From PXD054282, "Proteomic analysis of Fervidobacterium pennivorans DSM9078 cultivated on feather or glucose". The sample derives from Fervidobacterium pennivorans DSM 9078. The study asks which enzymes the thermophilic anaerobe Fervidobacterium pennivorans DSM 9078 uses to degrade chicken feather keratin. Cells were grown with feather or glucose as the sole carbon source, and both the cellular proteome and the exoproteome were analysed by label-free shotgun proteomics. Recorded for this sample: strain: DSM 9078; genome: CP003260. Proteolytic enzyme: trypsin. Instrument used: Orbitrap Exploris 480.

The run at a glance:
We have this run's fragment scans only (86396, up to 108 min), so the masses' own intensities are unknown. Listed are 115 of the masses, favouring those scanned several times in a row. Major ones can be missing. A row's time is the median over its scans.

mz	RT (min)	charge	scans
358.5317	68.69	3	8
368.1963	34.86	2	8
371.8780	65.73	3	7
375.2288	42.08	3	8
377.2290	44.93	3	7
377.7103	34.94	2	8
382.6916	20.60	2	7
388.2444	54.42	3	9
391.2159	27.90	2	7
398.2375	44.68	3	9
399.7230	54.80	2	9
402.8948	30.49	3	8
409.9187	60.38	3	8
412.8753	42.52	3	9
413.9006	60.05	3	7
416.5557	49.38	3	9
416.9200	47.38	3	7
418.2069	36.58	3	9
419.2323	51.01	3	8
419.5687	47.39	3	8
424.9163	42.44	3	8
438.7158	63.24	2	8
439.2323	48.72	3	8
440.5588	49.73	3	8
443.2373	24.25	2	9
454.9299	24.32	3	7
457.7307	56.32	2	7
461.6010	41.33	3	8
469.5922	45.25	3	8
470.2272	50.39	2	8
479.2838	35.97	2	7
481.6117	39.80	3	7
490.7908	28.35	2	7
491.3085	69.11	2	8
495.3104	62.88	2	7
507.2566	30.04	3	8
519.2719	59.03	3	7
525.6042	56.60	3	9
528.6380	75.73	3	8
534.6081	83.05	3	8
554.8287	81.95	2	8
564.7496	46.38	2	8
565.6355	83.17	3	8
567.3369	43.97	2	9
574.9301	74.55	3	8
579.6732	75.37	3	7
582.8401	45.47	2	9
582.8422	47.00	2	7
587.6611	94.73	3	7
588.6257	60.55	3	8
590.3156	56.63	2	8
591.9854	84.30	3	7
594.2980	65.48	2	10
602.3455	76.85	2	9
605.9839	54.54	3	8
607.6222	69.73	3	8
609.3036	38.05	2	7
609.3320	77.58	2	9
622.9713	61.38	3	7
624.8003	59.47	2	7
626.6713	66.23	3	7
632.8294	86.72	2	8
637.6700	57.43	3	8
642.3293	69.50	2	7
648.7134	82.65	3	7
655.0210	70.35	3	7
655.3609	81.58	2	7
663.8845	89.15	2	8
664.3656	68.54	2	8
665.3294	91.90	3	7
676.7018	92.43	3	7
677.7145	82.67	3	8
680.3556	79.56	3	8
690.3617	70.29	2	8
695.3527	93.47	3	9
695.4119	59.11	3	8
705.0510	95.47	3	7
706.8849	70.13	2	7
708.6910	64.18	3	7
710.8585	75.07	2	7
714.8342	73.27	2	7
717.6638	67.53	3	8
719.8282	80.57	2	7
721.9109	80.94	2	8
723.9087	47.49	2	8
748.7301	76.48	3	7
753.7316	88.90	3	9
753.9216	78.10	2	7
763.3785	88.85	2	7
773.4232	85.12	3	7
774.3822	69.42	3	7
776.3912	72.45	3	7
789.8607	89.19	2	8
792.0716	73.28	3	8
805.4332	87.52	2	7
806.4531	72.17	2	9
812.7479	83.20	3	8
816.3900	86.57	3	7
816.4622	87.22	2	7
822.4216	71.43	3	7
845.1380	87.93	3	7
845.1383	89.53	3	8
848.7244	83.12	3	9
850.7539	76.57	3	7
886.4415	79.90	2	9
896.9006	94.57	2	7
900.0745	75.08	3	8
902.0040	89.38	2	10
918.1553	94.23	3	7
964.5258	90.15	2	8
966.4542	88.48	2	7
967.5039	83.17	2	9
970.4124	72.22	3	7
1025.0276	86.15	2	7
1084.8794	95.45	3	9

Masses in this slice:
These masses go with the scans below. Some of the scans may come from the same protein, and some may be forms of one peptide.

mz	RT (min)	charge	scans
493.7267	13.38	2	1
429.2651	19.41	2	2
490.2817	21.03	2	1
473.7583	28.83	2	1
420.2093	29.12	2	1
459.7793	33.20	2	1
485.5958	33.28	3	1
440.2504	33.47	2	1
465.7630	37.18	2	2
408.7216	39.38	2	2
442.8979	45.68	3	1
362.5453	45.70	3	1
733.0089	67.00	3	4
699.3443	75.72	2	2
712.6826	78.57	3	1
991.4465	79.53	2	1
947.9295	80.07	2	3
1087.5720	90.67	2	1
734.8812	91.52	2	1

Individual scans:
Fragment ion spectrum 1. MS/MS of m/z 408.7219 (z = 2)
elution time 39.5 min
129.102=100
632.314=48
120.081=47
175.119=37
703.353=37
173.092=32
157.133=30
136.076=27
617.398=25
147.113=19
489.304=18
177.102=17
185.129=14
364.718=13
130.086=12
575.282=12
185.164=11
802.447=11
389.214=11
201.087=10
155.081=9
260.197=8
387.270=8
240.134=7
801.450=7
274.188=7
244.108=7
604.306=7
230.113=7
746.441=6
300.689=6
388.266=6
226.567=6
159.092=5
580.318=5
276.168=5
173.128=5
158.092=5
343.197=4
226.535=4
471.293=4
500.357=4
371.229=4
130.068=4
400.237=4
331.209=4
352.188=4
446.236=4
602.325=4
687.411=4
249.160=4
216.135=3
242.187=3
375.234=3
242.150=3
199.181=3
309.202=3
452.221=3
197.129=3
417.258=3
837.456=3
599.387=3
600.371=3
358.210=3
Proposed peptide: LAGWVDR - good
Peak assignments:
157.133: a2
158.092: y1-NH3
159.092: W immonium
175.119: y1
185.129: b2
242.150: b3
389.214: y3
632.314: y5
703.353: y6

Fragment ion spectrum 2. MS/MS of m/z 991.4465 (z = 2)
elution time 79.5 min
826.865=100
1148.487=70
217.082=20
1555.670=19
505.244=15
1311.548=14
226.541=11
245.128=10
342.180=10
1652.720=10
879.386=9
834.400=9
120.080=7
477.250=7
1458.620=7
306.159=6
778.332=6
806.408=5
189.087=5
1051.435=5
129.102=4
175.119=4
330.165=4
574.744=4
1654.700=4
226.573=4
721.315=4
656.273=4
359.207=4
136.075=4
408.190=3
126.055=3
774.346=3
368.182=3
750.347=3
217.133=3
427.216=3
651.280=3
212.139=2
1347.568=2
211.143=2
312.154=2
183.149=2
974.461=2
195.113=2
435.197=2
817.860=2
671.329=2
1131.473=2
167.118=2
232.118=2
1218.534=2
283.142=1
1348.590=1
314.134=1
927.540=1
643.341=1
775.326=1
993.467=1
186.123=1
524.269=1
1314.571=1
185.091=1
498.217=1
Proposed peptide: SELPPFYPGDEVSEEMR - firm
Peak assignments:
120.080: F immonium
136.075: Y immonium
167.118: PP-CO internal
175.119: y1
183.149: LP-CO internal
189.087: a2
195.113: PP internal
211.143: LP internal
217.082: b2
217.133: PF-CO internal
245.128: PF internal
306.159: y2
312.154: b3-H2O
330.165: b3
342.180: PPF internal
408.190: PFY internal
427.216: b4
435.197: y3
498.217: PGDEV internal
505.244: PPFY internal
524.269: b5
574.744: y10++
651.280: y5
656.273: y11++
750.347: y6
778.332: y13++
806.408: a7
817.860: y14-H2O++
826.865: y14++
834.400: b7
879.386: y7
1051.435: y9
1148.487: y10
1311.548: y11
1458.620: y12
1555.670: y13
1652.720: y14

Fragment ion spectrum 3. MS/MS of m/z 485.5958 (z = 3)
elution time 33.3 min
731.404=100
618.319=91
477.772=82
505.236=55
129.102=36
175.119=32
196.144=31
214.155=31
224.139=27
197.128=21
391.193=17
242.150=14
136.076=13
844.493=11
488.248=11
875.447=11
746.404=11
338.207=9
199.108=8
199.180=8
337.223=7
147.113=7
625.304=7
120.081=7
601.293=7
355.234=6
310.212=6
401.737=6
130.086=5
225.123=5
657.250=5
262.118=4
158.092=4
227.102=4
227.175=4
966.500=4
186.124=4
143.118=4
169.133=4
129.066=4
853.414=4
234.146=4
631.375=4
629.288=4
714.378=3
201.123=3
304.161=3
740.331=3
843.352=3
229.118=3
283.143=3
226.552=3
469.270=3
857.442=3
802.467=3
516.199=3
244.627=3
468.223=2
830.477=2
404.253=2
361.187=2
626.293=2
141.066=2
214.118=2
Proposed peptide: KFNVLLDHPSER - good
Peak assignments:
120.081: F immonium
158.092: y1-NH3
175.119: y1
244.627: y4++
304.161: y2
391.193: y3
488.248: y4
625.304: y5
740.331: y6
830.477: b7
853.414: y7
966.500: y8

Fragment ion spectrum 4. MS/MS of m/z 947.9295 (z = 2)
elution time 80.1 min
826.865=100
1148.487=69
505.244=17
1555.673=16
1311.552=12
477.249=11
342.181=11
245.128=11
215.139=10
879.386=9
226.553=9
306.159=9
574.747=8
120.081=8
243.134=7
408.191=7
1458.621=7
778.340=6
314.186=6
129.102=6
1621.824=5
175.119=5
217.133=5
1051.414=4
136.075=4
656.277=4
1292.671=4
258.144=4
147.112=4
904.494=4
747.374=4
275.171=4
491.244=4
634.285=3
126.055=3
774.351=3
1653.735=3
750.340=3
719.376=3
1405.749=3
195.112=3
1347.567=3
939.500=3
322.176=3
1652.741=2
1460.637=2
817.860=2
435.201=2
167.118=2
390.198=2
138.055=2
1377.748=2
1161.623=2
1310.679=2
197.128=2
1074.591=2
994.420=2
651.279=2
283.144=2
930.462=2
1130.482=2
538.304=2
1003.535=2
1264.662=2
Against scan 2, the neutral mass is about 87.03 Da lighter. The peaks in common include that scan's y10, y10++, y11, y11++, y12, y13, y13++ and y14++. Shifted by that mass: that scan's b3 to 243.134 (b2 here), b7 to 747.374 (b6 here).
Proposed peptide: ELPPFYPGDEVSEEMR - firm
Peak assignments:
120.081: F immonium
136.075: Y immonium
167.118: PP-CO internal
175.119: y1
195.112: PP internal
215.139: a2
217.133: PF-CO internal
243.134: b2
245.128: PF internal
306.159: y2
322.176: b3-H2O
342.181: PPF internal
408.191: PFY internal
435.201: y3
505.244: PPFY internal
574.747: y10++
651.279: y5
656.277: y11++
719.376: a6
747.374: b6
750.340: y6
778.340: y13++
817.860: y14-H2O++
826.865: y14++
879.386: y7
994.420: y8
1130.482: y10-H2O
1148.487: y10
1311.552: y11
1458.621: y12
1555.673: y13

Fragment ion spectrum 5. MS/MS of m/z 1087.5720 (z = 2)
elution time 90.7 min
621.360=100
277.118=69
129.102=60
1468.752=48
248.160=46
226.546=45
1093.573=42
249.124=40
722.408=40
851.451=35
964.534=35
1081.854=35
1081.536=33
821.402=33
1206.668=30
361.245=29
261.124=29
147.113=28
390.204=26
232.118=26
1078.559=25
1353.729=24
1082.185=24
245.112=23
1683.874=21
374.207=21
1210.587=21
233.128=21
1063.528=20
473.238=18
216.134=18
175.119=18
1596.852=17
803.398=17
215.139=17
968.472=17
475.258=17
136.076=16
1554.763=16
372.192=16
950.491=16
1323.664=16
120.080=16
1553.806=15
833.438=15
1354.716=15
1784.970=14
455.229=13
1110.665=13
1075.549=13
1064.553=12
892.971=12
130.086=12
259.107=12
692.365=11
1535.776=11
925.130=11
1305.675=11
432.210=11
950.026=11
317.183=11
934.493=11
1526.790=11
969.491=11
Proposed peptide: EFLTSKDFLEIETPYLTK - firm
Peak assignments:
120.080: F immonium
129.102: y1-H2O
130.086: y1-NH3
136.076: Y immonium
147.113: y1
215.139: LT internal
216.134: SK internal
233.128: PY-CO internal
248.160: y2
249.124: a2
259.107: b2-H2O
261.124: PY internal
277.118: b2
317.183: TSK internal
361.245: y3
372.192: b3-H2O
374.207: PYL internal
390.204: b3
432.210: TSKD internal
473.238: b4-H2O
475.258: TPYL internal
621.360: y5
722.408: y6
803.398: b7-H2O
821.402: b7
833.438: y7-H2O
851.451: y7
892.971: y15++
964.534: y8
968.472: b8
1078.559: prec-H2O++
1093.573: y9
1206.668: y10
1210.587: b10
1305.675: b11-H2O
1353.729: y11
1468.752: y12
1535.776: b13-H2O
1596.852: y13
1683.874: y14

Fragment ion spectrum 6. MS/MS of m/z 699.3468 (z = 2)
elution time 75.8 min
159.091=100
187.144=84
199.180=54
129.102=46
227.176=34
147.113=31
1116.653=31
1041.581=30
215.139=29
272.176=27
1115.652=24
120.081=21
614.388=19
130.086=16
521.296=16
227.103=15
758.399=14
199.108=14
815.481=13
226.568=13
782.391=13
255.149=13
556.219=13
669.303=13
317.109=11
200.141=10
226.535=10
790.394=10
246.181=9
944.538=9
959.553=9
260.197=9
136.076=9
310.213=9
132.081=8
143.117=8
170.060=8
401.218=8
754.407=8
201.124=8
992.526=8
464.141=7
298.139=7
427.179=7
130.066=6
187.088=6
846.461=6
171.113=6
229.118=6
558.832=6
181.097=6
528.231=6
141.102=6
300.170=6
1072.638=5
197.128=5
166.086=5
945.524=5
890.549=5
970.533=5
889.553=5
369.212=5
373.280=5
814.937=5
Proposed peptide: unidentified

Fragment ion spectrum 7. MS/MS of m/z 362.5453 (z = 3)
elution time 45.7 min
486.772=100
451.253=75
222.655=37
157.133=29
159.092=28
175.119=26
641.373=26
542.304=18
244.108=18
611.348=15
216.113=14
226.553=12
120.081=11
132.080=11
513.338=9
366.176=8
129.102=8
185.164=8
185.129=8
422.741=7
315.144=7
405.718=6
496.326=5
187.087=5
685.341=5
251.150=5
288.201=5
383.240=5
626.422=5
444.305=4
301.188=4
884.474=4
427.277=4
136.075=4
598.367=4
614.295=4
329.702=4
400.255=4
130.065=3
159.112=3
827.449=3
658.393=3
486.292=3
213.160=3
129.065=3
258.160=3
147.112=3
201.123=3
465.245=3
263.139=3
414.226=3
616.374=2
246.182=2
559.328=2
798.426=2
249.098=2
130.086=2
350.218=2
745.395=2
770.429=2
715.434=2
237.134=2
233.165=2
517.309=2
Relative to scan 1, this peptide measures about 269.18 Da heavier. Shared peaks include that scan's b2 and y1. Shifted by that mass: that scan's y3 to 658.393 (y5 here).
Proposed peptide: LAGWVDRIR - firm
Peak assignments:
129.065: AG internal
157.133: a2
159.092: W immonium
175.119: y1
185.129: b2
216.113: GW-CO internal
222.655: y3++
244.108: GW internal
288.201: y2
315.144: AGW internal
329.702: y5++
414.226: y6-NH3++
422.741: y6++
427.277: y3-NH3
444.305: y3
451.253: y7++
486.772: y8++
542.304: y4-NH3
559.328: y4
641.373: y5-NH3
658.393: y5
770.429: a7
798.426: b7
827.449: y6-NH3
884.474: y7-NH3

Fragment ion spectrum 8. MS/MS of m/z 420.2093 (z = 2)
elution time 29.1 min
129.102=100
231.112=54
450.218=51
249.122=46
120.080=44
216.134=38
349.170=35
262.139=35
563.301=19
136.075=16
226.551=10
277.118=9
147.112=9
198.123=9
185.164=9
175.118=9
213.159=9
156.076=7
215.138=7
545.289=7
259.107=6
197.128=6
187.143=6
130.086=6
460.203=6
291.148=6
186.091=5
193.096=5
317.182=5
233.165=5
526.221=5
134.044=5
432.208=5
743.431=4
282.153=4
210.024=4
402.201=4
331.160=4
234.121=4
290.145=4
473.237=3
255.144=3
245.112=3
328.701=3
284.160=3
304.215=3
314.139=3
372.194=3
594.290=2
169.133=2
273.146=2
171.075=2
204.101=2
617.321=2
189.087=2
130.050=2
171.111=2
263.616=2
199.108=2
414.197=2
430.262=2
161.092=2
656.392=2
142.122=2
Proposed peptide: EFLTSKD - firm
Peak assignments:
120.080: F immonium
134.044: y1
161.092: TS-CO internal
171.075: TS-H2O internal
187.143: LT-CO internal
189.087: TS internal
197.128: LT-H2O internal
198.123: SK-H2O internal
215.138: LT internal
216.134: SK internal
245.112: y2-NH3
249.122: a2
259.107: b2-H2O
262.139: y2
273.146: y5-H2O++
277.118: b2
282.153: y5++
317.182: TSK internal
331.160: y3-H2O
349.170: y3
372.194: b3-H2O
430.262: LTSK internal
432.208: y4-H2O
450.218: y4
473.237: b4-H2O
545.289: y5-H2O
563.301: y5

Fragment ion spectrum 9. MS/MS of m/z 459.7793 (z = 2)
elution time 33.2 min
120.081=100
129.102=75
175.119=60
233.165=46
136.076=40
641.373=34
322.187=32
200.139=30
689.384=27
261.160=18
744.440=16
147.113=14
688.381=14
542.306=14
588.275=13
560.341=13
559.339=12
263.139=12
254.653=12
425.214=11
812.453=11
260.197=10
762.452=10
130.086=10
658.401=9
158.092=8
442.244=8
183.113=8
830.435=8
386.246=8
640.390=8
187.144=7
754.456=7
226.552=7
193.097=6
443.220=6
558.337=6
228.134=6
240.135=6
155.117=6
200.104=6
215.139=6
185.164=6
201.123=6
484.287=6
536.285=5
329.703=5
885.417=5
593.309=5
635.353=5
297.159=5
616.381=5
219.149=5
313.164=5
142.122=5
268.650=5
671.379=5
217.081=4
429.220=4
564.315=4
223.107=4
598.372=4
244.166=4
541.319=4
Proposed peptide: FIVLRDR - good
Peak assignments:
120.081: F immonium
158.092: y1-NH3
175.119: y1
233.165: a2
261.160: b2
329.703: y5++
386.246: y6++
429.220: y3-NH3
484.287: VLRD internal
541.319: y4-H2O
542.306: y4-NH3
559.339: y4
640.390: y5-H2O
641.373: y5-NH3
658.401: y5
744.440: b6
754.456: y6-NH3

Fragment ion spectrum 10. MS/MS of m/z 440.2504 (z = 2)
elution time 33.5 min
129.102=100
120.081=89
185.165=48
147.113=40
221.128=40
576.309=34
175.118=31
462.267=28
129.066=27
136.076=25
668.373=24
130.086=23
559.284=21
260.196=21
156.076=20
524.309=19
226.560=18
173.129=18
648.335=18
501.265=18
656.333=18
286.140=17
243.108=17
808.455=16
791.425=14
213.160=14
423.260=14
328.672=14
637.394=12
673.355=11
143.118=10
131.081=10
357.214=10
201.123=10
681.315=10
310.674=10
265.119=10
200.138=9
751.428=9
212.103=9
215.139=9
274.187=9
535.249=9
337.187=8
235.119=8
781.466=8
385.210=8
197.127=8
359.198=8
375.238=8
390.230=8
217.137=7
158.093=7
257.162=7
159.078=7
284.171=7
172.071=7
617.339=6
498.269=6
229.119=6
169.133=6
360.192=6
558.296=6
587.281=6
Proposed peptide: AGNLTYLK - firm
Peak assignments:
129.066: b2
129.102: y1-H2O
130.086: y1-NH3
136.076: Y immonium
147.113: y1
243.108: b3
260.196: y2
423.260: y3
524.309: y4
637.394: y5
751.428: y6
791.425: y7-NH3
808.455: y7
Apparently also in the isolation window: GSKIDFPNSTVR/3 at m/z 440.90, with y1 175.118, y2 274.187, y3 375.238, y4 462.267, b5 501.265, y5 576.309, b6 648.335

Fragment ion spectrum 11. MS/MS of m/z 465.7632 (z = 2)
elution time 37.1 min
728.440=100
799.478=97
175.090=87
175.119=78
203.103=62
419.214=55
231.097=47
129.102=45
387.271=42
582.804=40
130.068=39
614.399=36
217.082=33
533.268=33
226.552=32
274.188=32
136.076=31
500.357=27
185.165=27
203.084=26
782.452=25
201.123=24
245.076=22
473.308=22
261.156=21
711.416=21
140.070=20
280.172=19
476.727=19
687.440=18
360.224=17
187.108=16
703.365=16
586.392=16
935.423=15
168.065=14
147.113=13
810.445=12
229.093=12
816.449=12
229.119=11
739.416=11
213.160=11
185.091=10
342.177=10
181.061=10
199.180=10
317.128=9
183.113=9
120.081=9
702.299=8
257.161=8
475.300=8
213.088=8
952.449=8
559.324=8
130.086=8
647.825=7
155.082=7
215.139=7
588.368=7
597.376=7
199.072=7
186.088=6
Proposed peptide: MANNLIVR - firm
Peak assignments:
175.090: a2
175.119: y1
203.084: b2
257.161: y2-NH3
274.188: y2
317.128: b3
342.177: NNL internal
387.271: y3
500.357: y4
597.376: y5-NH3
614.399: y5
711.416: y6-NH3
728.440: y6
782.452: y7-NH3
799.478: y7

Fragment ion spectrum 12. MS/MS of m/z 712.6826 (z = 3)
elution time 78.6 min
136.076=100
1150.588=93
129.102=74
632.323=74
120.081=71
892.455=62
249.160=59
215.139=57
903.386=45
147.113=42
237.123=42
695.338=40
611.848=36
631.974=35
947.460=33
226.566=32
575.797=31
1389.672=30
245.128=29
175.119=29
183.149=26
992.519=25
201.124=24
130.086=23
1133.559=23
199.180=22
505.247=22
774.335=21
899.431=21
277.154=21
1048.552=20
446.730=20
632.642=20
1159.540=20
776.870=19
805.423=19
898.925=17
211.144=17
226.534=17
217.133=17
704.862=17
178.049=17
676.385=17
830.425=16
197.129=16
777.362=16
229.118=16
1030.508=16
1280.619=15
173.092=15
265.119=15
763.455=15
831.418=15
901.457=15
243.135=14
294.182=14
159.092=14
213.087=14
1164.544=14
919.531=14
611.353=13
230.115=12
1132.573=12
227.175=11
Against scan 4, the neutral mass is about 241.18 Da heavier. Recurring here: that scan's b2. Shifted by that mass, divided by the ion's charge: that scan's y3 to 676.385 (y5 here), y5 to 892.455 (y7 here), y10 to 1389.672 (y12 here), y10++ to 695.338 (y12++ here), y11++ to 776.870 (y13++ here).
Proposed peptide: ELPPFYPGDEVSEEMRLK - firm
Peak assignments:
120.081: F immonium
129.102: y1-H2O
130.086: y1-NH3
136.076: Y immonium
147.113: y1
215.139: a2
243.135: b2
446.730: y7++
505.247: PPFY internal
631.974: y16+++
676.385: y5
695.338: y12++
776.870: y13++
805.423: y6
892.455: y7
898.925: y15++
899.431: y15++ isotope
901.457: b8
947.460: y16++
1389.672: y12

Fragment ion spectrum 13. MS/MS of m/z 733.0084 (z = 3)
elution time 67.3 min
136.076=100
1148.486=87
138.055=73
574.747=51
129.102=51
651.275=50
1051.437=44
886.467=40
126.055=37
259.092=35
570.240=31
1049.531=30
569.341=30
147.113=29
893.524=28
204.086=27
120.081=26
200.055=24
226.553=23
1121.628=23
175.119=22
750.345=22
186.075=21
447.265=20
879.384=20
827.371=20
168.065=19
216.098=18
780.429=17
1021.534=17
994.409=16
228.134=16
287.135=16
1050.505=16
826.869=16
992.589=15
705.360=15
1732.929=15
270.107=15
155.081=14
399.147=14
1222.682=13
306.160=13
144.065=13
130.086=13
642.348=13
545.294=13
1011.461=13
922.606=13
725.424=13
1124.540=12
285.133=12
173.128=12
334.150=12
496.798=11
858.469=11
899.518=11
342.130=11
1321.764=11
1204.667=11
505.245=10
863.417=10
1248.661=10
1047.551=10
Compared with scan 2, this peptide measures about 215.12 Da heavier. The peaks in common include scan 2's y2, y5, y6, y7, y9, y10, y10++ and y14++. Moved by the same mass: scan 2's b3 to 545.294 (b5 here), b4 to 642.348 (b6 here), b7 to 1049.531 (b9 here).
Proposed peptide: SKSELPPFYPGDEVSEEMR - firm
Peak assignments:
120.081: F immonium
136.076: Y immonium
175.119: y1
270.107: PGD internal
306.160: y2
505.245: PPFY internal
545.294: b5
574.747: y10++
642.348: b6
651.275: y5
750.345: y6
826.869: y14++
827.371: y14++ isotope
858.469: a8
879.384: y7
886.467: b8
994.409: y8
1021.534: a9
1049.531: b9
1051.437: y9
1148.486: y10

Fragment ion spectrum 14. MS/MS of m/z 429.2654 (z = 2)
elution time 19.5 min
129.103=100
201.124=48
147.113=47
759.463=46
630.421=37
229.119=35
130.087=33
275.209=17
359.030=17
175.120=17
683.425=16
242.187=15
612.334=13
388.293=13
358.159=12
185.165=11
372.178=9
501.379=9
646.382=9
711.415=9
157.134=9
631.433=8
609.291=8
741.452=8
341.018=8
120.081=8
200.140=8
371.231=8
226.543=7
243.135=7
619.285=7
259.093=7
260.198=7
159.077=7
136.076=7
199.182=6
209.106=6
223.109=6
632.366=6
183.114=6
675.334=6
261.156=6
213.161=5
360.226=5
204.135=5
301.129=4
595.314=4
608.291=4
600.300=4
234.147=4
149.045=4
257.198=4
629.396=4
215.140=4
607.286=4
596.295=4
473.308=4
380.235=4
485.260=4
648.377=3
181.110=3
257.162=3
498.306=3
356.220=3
Proposed peptide: IRDLGGVK - good
Peak assignments:
129.103: y1-H2O
130.087: y1-NH3
147.113: y1
360.226: y4
473.308: y5
498.306: b4
595.314: b6-NH3
683.425: a7
711.415: b7

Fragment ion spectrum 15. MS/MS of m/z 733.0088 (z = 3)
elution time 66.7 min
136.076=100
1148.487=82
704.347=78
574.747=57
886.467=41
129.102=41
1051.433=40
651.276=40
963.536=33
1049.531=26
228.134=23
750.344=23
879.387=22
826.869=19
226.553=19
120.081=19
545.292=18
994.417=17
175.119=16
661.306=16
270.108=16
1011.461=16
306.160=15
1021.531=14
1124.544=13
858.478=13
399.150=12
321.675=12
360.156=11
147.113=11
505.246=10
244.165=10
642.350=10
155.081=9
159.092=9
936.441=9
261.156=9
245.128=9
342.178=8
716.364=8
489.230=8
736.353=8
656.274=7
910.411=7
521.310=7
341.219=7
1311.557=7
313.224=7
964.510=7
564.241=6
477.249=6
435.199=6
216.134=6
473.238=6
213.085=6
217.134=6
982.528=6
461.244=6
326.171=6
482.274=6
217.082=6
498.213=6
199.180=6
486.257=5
Same precursor as scan 13. Shared peaks include that scan's y5, y6, y7, y8, y9, y10, y10++ and y14++.
Proposed peptide: SKSELPPFYPGDEVSEEMR - firm
Peak assignments:
120.081: F immonium
136.076: Y immonium
155.081: PG internal
175.119: y1
216.134: b2
217.082: SE internal
217.134: PF-CO internal
245.128: PF internal
270.108: PGD internal
306.160: y2
321.675: b6++
399.150: PGDE internal
435.199: y3
505.246: PPFY internal
545.292: b5
564.241: y4
574.747: y10++
642.350: b6
651.276: y5
656.274: y11++
750.344: y6
826.869: y14++
879.387: y7
886.467: b8
994.417: y8
1021.531: a9
1049.531: b9
1051.433: y9
1148.487: y10
1311.557: y11

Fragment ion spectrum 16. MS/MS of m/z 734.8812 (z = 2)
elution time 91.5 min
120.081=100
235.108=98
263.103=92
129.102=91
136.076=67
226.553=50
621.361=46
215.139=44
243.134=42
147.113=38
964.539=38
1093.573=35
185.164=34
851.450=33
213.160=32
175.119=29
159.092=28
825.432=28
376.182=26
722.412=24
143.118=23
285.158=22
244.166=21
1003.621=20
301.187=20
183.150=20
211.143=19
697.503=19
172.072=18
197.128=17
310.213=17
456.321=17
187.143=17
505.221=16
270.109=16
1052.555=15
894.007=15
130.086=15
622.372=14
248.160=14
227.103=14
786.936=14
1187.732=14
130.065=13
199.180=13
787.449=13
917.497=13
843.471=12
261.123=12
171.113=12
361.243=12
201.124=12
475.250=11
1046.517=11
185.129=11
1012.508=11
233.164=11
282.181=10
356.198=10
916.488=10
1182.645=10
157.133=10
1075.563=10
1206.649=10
Against scan 5, this peptide measures about 705.38 Da lighter. Shared peaks include scan 5's y2, y3, y5, y6, y7, y8, y9 and y10.
Proposed peptide: DFLEIETPYLTK - firm
Peak assignments:
120.081: F immonium
129.102: y1-H2O
130.086: y1-NH3
136.076: Y immonium
147.113: y1
187.143: LT-CO internal
197.128: LT-H2O internal
215.139: LT internal
235.108: a2
243.134: LE internal
248.160: y2
261.123: PY internal
263.103: b2
361.243: y3
376.182: b3
505.221: b4
621.361: y5
722.412: y6
851.450: y7
964.539: y8
1075.563: y9-H2O
1093.573: y9
1206.649: y10

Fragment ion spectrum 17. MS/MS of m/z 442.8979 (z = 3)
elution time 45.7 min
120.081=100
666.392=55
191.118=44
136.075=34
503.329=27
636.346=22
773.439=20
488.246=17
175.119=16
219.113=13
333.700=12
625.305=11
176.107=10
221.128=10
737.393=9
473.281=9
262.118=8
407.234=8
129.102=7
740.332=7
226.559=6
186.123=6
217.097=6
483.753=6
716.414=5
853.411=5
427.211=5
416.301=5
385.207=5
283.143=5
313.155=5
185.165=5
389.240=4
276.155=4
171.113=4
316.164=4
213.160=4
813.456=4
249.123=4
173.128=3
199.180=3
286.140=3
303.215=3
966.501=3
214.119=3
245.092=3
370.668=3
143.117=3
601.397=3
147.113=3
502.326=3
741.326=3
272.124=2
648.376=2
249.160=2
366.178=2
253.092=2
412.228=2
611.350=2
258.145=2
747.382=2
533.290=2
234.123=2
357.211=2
Relative to scan 3, this peptide measures about 128.09 Da lighter. Recurring here: that scan's y1, y4, y5, y6, y7 and y8.
Proposed peptide: FNVLLDHPSER - firm
Peak assignments:
120.081: F immonium
175.119: y1
234.123: a2
245.092: b2-NH3
262.118: b2
313.155: y5++
366.178: LDH internal
370.668: y6++
427.211: y7++
483.753: y8++
488.246: y4
533.290: y9++
625.305: y5
740.332: y6
853.411: y7
966.501: y8
Apparently also in the isolation window: LGDVLIEK/2 at m/z 443.77, with y1 147.113, b2 171.113, y2 276.155, b3 286.140, b4 385.207, y3 389.240, y4 502.326, y6 716.414, y7 773.439

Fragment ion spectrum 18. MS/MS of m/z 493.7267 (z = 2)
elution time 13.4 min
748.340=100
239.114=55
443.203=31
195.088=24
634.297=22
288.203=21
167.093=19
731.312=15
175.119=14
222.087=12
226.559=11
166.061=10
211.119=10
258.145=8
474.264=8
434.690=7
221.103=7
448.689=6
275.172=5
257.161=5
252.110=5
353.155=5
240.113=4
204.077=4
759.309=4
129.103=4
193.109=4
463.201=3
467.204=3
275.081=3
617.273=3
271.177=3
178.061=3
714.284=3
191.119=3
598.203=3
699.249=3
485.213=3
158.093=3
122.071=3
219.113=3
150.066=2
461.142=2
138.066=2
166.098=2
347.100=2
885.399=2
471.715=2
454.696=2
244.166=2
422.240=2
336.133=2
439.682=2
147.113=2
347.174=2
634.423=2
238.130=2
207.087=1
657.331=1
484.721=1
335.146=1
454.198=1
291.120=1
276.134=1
Proposed peptide: THNC(cam)GELR - firm
Peak assignments:
158.093: y1-NH3
175.119: y1
211.119: a2
221.103: b2-H2O
239.114: b2
252.110: HN internal
271.177: y2-NH3
275.081: NC(cam) internal
288.203: y2
335.146: b3-H2O
336.133: b3-NH3
347.100: C(cam)GE internal
353.155: b3
434.690: y7-NH3++
443.203: y7++
461.142: NC(cam)GE internal
474.264: y4
484.721: prec-H2O++
485.213: prec-NH3++
617.273: y5-NH3
634.297: y5
699.249: b6
731.312: y6-NH3
748.340: y6
885.399: y7

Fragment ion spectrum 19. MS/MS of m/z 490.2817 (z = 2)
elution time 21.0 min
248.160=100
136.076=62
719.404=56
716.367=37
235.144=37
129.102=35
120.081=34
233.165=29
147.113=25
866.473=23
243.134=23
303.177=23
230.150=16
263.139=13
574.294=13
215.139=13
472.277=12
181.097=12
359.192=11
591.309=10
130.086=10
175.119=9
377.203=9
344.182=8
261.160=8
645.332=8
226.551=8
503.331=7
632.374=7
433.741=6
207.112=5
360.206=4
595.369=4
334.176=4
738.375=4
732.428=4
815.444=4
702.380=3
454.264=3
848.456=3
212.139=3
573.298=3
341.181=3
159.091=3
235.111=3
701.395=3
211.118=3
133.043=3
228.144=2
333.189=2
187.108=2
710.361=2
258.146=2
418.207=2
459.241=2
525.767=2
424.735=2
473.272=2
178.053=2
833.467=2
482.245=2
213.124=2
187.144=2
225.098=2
Proposed peptide: IFSETVRK - firm
Peak assignments:
120.081: F immonium
129.102: y1-H2O
130.086: y1-NH3
147.113: y1
233.165: a2
261.160: b2
360.206: y6++
424.735: y7-H2O++
433.741: y7++
503.331: y4
632.374: y5
701.395: y6-H2O
702.380: y6-NH3
719.404: y6
815.444: b7-H2O
848.456: y7-H2O
866.473: y7
Apparently also in the isolation window: YVAAGVDQR/2 at m/z 489.75, with y1 175.119, b2 263.139, y2 303.177, b3 334.176, y3 418.207, y5 574.294, y6 645.332, y7 716.367

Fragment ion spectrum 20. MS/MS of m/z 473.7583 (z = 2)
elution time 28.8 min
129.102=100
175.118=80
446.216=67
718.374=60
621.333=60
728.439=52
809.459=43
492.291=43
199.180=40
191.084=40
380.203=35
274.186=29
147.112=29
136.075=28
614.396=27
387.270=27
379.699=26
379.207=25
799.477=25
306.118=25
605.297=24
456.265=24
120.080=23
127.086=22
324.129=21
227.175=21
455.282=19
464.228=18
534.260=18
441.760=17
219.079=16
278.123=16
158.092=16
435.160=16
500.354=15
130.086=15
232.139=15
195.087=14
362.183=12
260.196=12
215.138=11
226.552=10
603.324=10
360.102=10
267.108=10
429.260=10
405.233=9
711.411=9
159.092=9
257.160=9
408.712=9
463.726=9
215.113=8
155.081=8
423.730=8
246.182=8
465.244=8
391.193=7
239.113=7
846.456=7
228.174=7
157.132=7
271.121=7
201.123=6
Against scan 11, the neutral mass is about 15.99 Da heavier. Shared peaks include scan 11's y1, y2, y3, y4, y5, y6 and y7. Shifted by that mass: scan 11's b2 to 219.079.
Proposed peptide: M(ox)ANNLIVR - firm
Peak assignments:
155.081: b2-CH4SO
158.092: y1-NH3
175.118: y1
191.084: a2
219.079: b2
257.160: y2-NH3
274.186: y2
387.270: y3
441.760: prec-CH4SO++
465.244: prec-NH3++
500.354: y4
614.396: y5
711.411: y6-NH3
728.439: y6
799.477: y7

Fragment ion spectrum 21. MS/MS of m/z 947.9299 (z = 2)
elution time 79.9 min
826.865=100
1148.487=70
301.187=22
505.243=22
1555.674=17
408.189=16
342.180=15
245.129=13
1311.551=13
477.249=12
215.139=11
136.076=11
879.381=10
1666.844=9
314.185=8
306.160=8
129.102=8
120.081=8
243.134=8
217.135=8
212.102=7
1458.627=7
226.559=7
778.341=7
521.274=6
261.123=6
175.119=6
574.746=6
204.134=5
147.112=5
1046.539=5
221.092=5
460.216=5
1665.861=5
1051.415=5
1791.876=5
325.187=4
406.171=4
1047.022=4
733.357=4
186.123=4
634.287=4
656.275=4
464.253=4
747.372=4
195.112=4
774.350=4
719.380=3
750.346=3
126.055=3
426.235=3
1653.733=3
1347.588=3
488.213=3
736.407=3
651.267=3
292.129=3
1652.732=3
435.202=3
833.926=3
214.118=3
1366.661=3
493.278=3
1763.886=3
Same precursor as scan 4 and at about the same time. Recurring here: that scan's y10, y10++, y11, y11++, y12, y13, y13++ and y14++.
Proposed peptide: ELPPFYPGDEVSEEMR - firm
Peak assignments:
120.081: F immonium
136.076: Y immonium
175.119: y1
195.112: PP internal
215.139: a2
217.135: PF-CO internal
243.134: b2
245.129: PF internal
261.123: YP internal
306.160: y2
342.180: PPF internal
408.189: PFY internal
435.202: y3
505.243: PPFY internal
574.746: y10++
656.275: y11++
719.380: a6
747.372: b6
750.346: y6
778.341: y13++
826.865: y14++
879.381: y7
1148.487: y10
1311.551: y11
1458.627: y12
1555.674: y13
1652.732: y14
1653.733: y14 isotope

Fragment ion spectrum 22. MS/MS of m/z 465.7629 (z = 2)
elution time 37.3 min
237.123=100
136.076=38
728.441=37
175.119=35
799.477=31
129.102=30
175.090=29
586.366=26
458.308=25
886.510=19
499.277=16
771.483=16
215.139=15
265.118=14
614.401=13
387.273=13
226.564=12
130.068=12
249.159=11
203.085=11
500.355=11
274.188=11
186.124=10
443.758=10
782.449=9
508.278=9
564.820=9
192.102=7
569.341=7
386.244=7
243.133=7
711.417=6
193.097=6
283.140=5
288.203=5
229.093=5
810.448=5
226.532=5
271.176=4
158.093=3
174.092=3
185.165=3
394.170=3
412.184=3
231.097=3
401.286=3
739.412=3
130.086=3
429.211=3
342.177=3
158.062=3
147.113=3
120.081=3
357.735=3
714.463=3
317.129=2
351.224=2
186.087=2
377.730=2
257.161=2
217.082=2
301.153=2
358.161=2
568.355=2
The same precursor as scan 11 and at about the same time. The peaks in common include that scan's b3, y1, y2, y3, y4, y5, y6 and y7.
Proposed peptide: MANNLIVR - firm
Peak assignments:
158.093: y1-NH3
175.090: a2
175.119: y1
203.085: b2
257.161: y2-NH3
274.188: y2
317.129: b3
342.177: NNL internal
387.273: y3
500.355: y4
614.401: y5
711.417: y6-NH3
728.441: y6
782.449: y7-NH3
799.477: y7

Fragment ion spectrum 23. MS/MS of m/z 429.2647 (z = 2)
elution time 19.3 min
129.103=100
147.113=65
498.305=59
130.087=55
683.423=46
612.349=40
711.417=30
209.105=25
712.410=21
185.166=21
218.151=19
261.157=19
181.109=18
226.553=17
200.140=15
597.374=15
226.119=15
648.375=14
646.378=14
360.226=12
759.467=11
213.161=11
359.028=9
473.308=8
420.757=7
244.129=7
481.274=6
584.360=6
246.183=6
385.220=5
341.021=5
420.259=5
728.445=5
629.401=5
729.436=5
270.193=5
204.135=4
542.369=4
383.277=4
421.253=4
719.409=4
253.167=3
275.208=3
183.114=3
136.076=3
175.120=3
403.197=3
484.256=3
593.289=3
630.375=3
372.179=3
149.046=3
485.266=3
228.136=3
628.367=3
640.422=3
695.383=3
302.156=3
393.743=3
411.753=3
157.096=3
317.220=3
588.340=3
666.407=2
Same precursor as scan 14 and at about the same time. Recurring here: that scan's b4, b7, y1, y4 and y5.
Proposed peptide: IRDLGGVK - firm
Peak assignments:
129.103: y1-H2O
130.087: y1-NH3
147.113: y1
228.136: LGG internal
246.183: y2
253.167: b2-NH3
270.193: b2
360.226: y4
385.220: b3
420.259: prec-H2O++
420.757: prec-NH3++
473.308: y5
481.274: b4-NH3
498.305: b4
588.340: y6
612.349: b6
683.423: a7
711.417: b7

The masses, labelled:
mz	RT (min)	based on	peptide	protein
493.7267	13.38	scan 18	THNC(cam)GELR	aspS
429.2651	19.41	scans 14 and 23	IRDLGGVK	aspS
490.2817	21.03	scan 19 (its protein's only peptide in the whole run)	IFSETVRK	Esterase of the alpha-beta hydrolase superfamily (H9UBK2) (rests on one peptide)
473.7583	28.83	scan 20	M(ox)ANNLIVR	aspS
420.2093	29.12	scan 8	EFLTSKD	aspS
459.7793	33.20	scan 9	FIVLRDR	aspS
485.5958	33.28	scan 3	KFNVLLDHPSER	UDP-N-acetylmuramyl pentapeptide phosphotransferase/UDP-N-acetylglucosamine-1-phosphate transferase (H9UAV7)
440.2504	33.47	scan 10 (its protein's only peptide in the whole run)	AGNLTYLK	Acyltransferase 3 domain-containing protein (H9UCZ2) (rests on one peptide)
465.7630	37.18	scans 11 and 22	MANNLIVR	aspS
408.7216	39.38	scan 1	LAGWVDR	aspS
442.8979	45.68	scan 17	FNVLLDHPSER	UDP-N-acetylmuramyl pentapeptide phosphotransferase/UDP-N-acetylglucosamine-1-phosphate transferase (H9UAV7)
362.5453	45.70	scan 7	LAGWVDRIR	aspS
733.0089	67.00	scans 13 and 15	SKSELPPFYPGDEVSEEMR	aspS
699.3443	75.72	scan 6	no label	-
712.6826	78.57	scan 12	ELPPFYPGDEVSEEMRLK	aspS
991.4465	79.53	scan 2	SELPPFYPGDEVSEEMR	aspS
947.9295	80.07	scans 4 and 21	ELPPFYPGDEVSEEMR	aspS
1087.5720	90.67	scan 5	EFLTSKDFLEIETPYLTK	aspS
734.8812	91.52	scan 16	DFLEIETPYLTK	aspS

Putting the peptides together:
- Scans 1, 2, 4, 5, 7, 8, 9, 11, 12, 13, 14, 15, 16, 18, 20, 21, 22 and 23: 13 peptides of Aspartate--tRNA ligase (aspS, H9UEJ4). These scans cover residues 4-11, 21-42, 102-122, 133-140 and 149-166 of its 573 residues.
- Scans 3 and 17: 2 peptides of UDP-N-acetylmuramyl pentapeptide phosphotransferase/UDP-N-acetylglucosamine-1-phosphate transferase (Ferpe_0512, H9UAV7). These scans cover residues 27-38 of its 309 residues.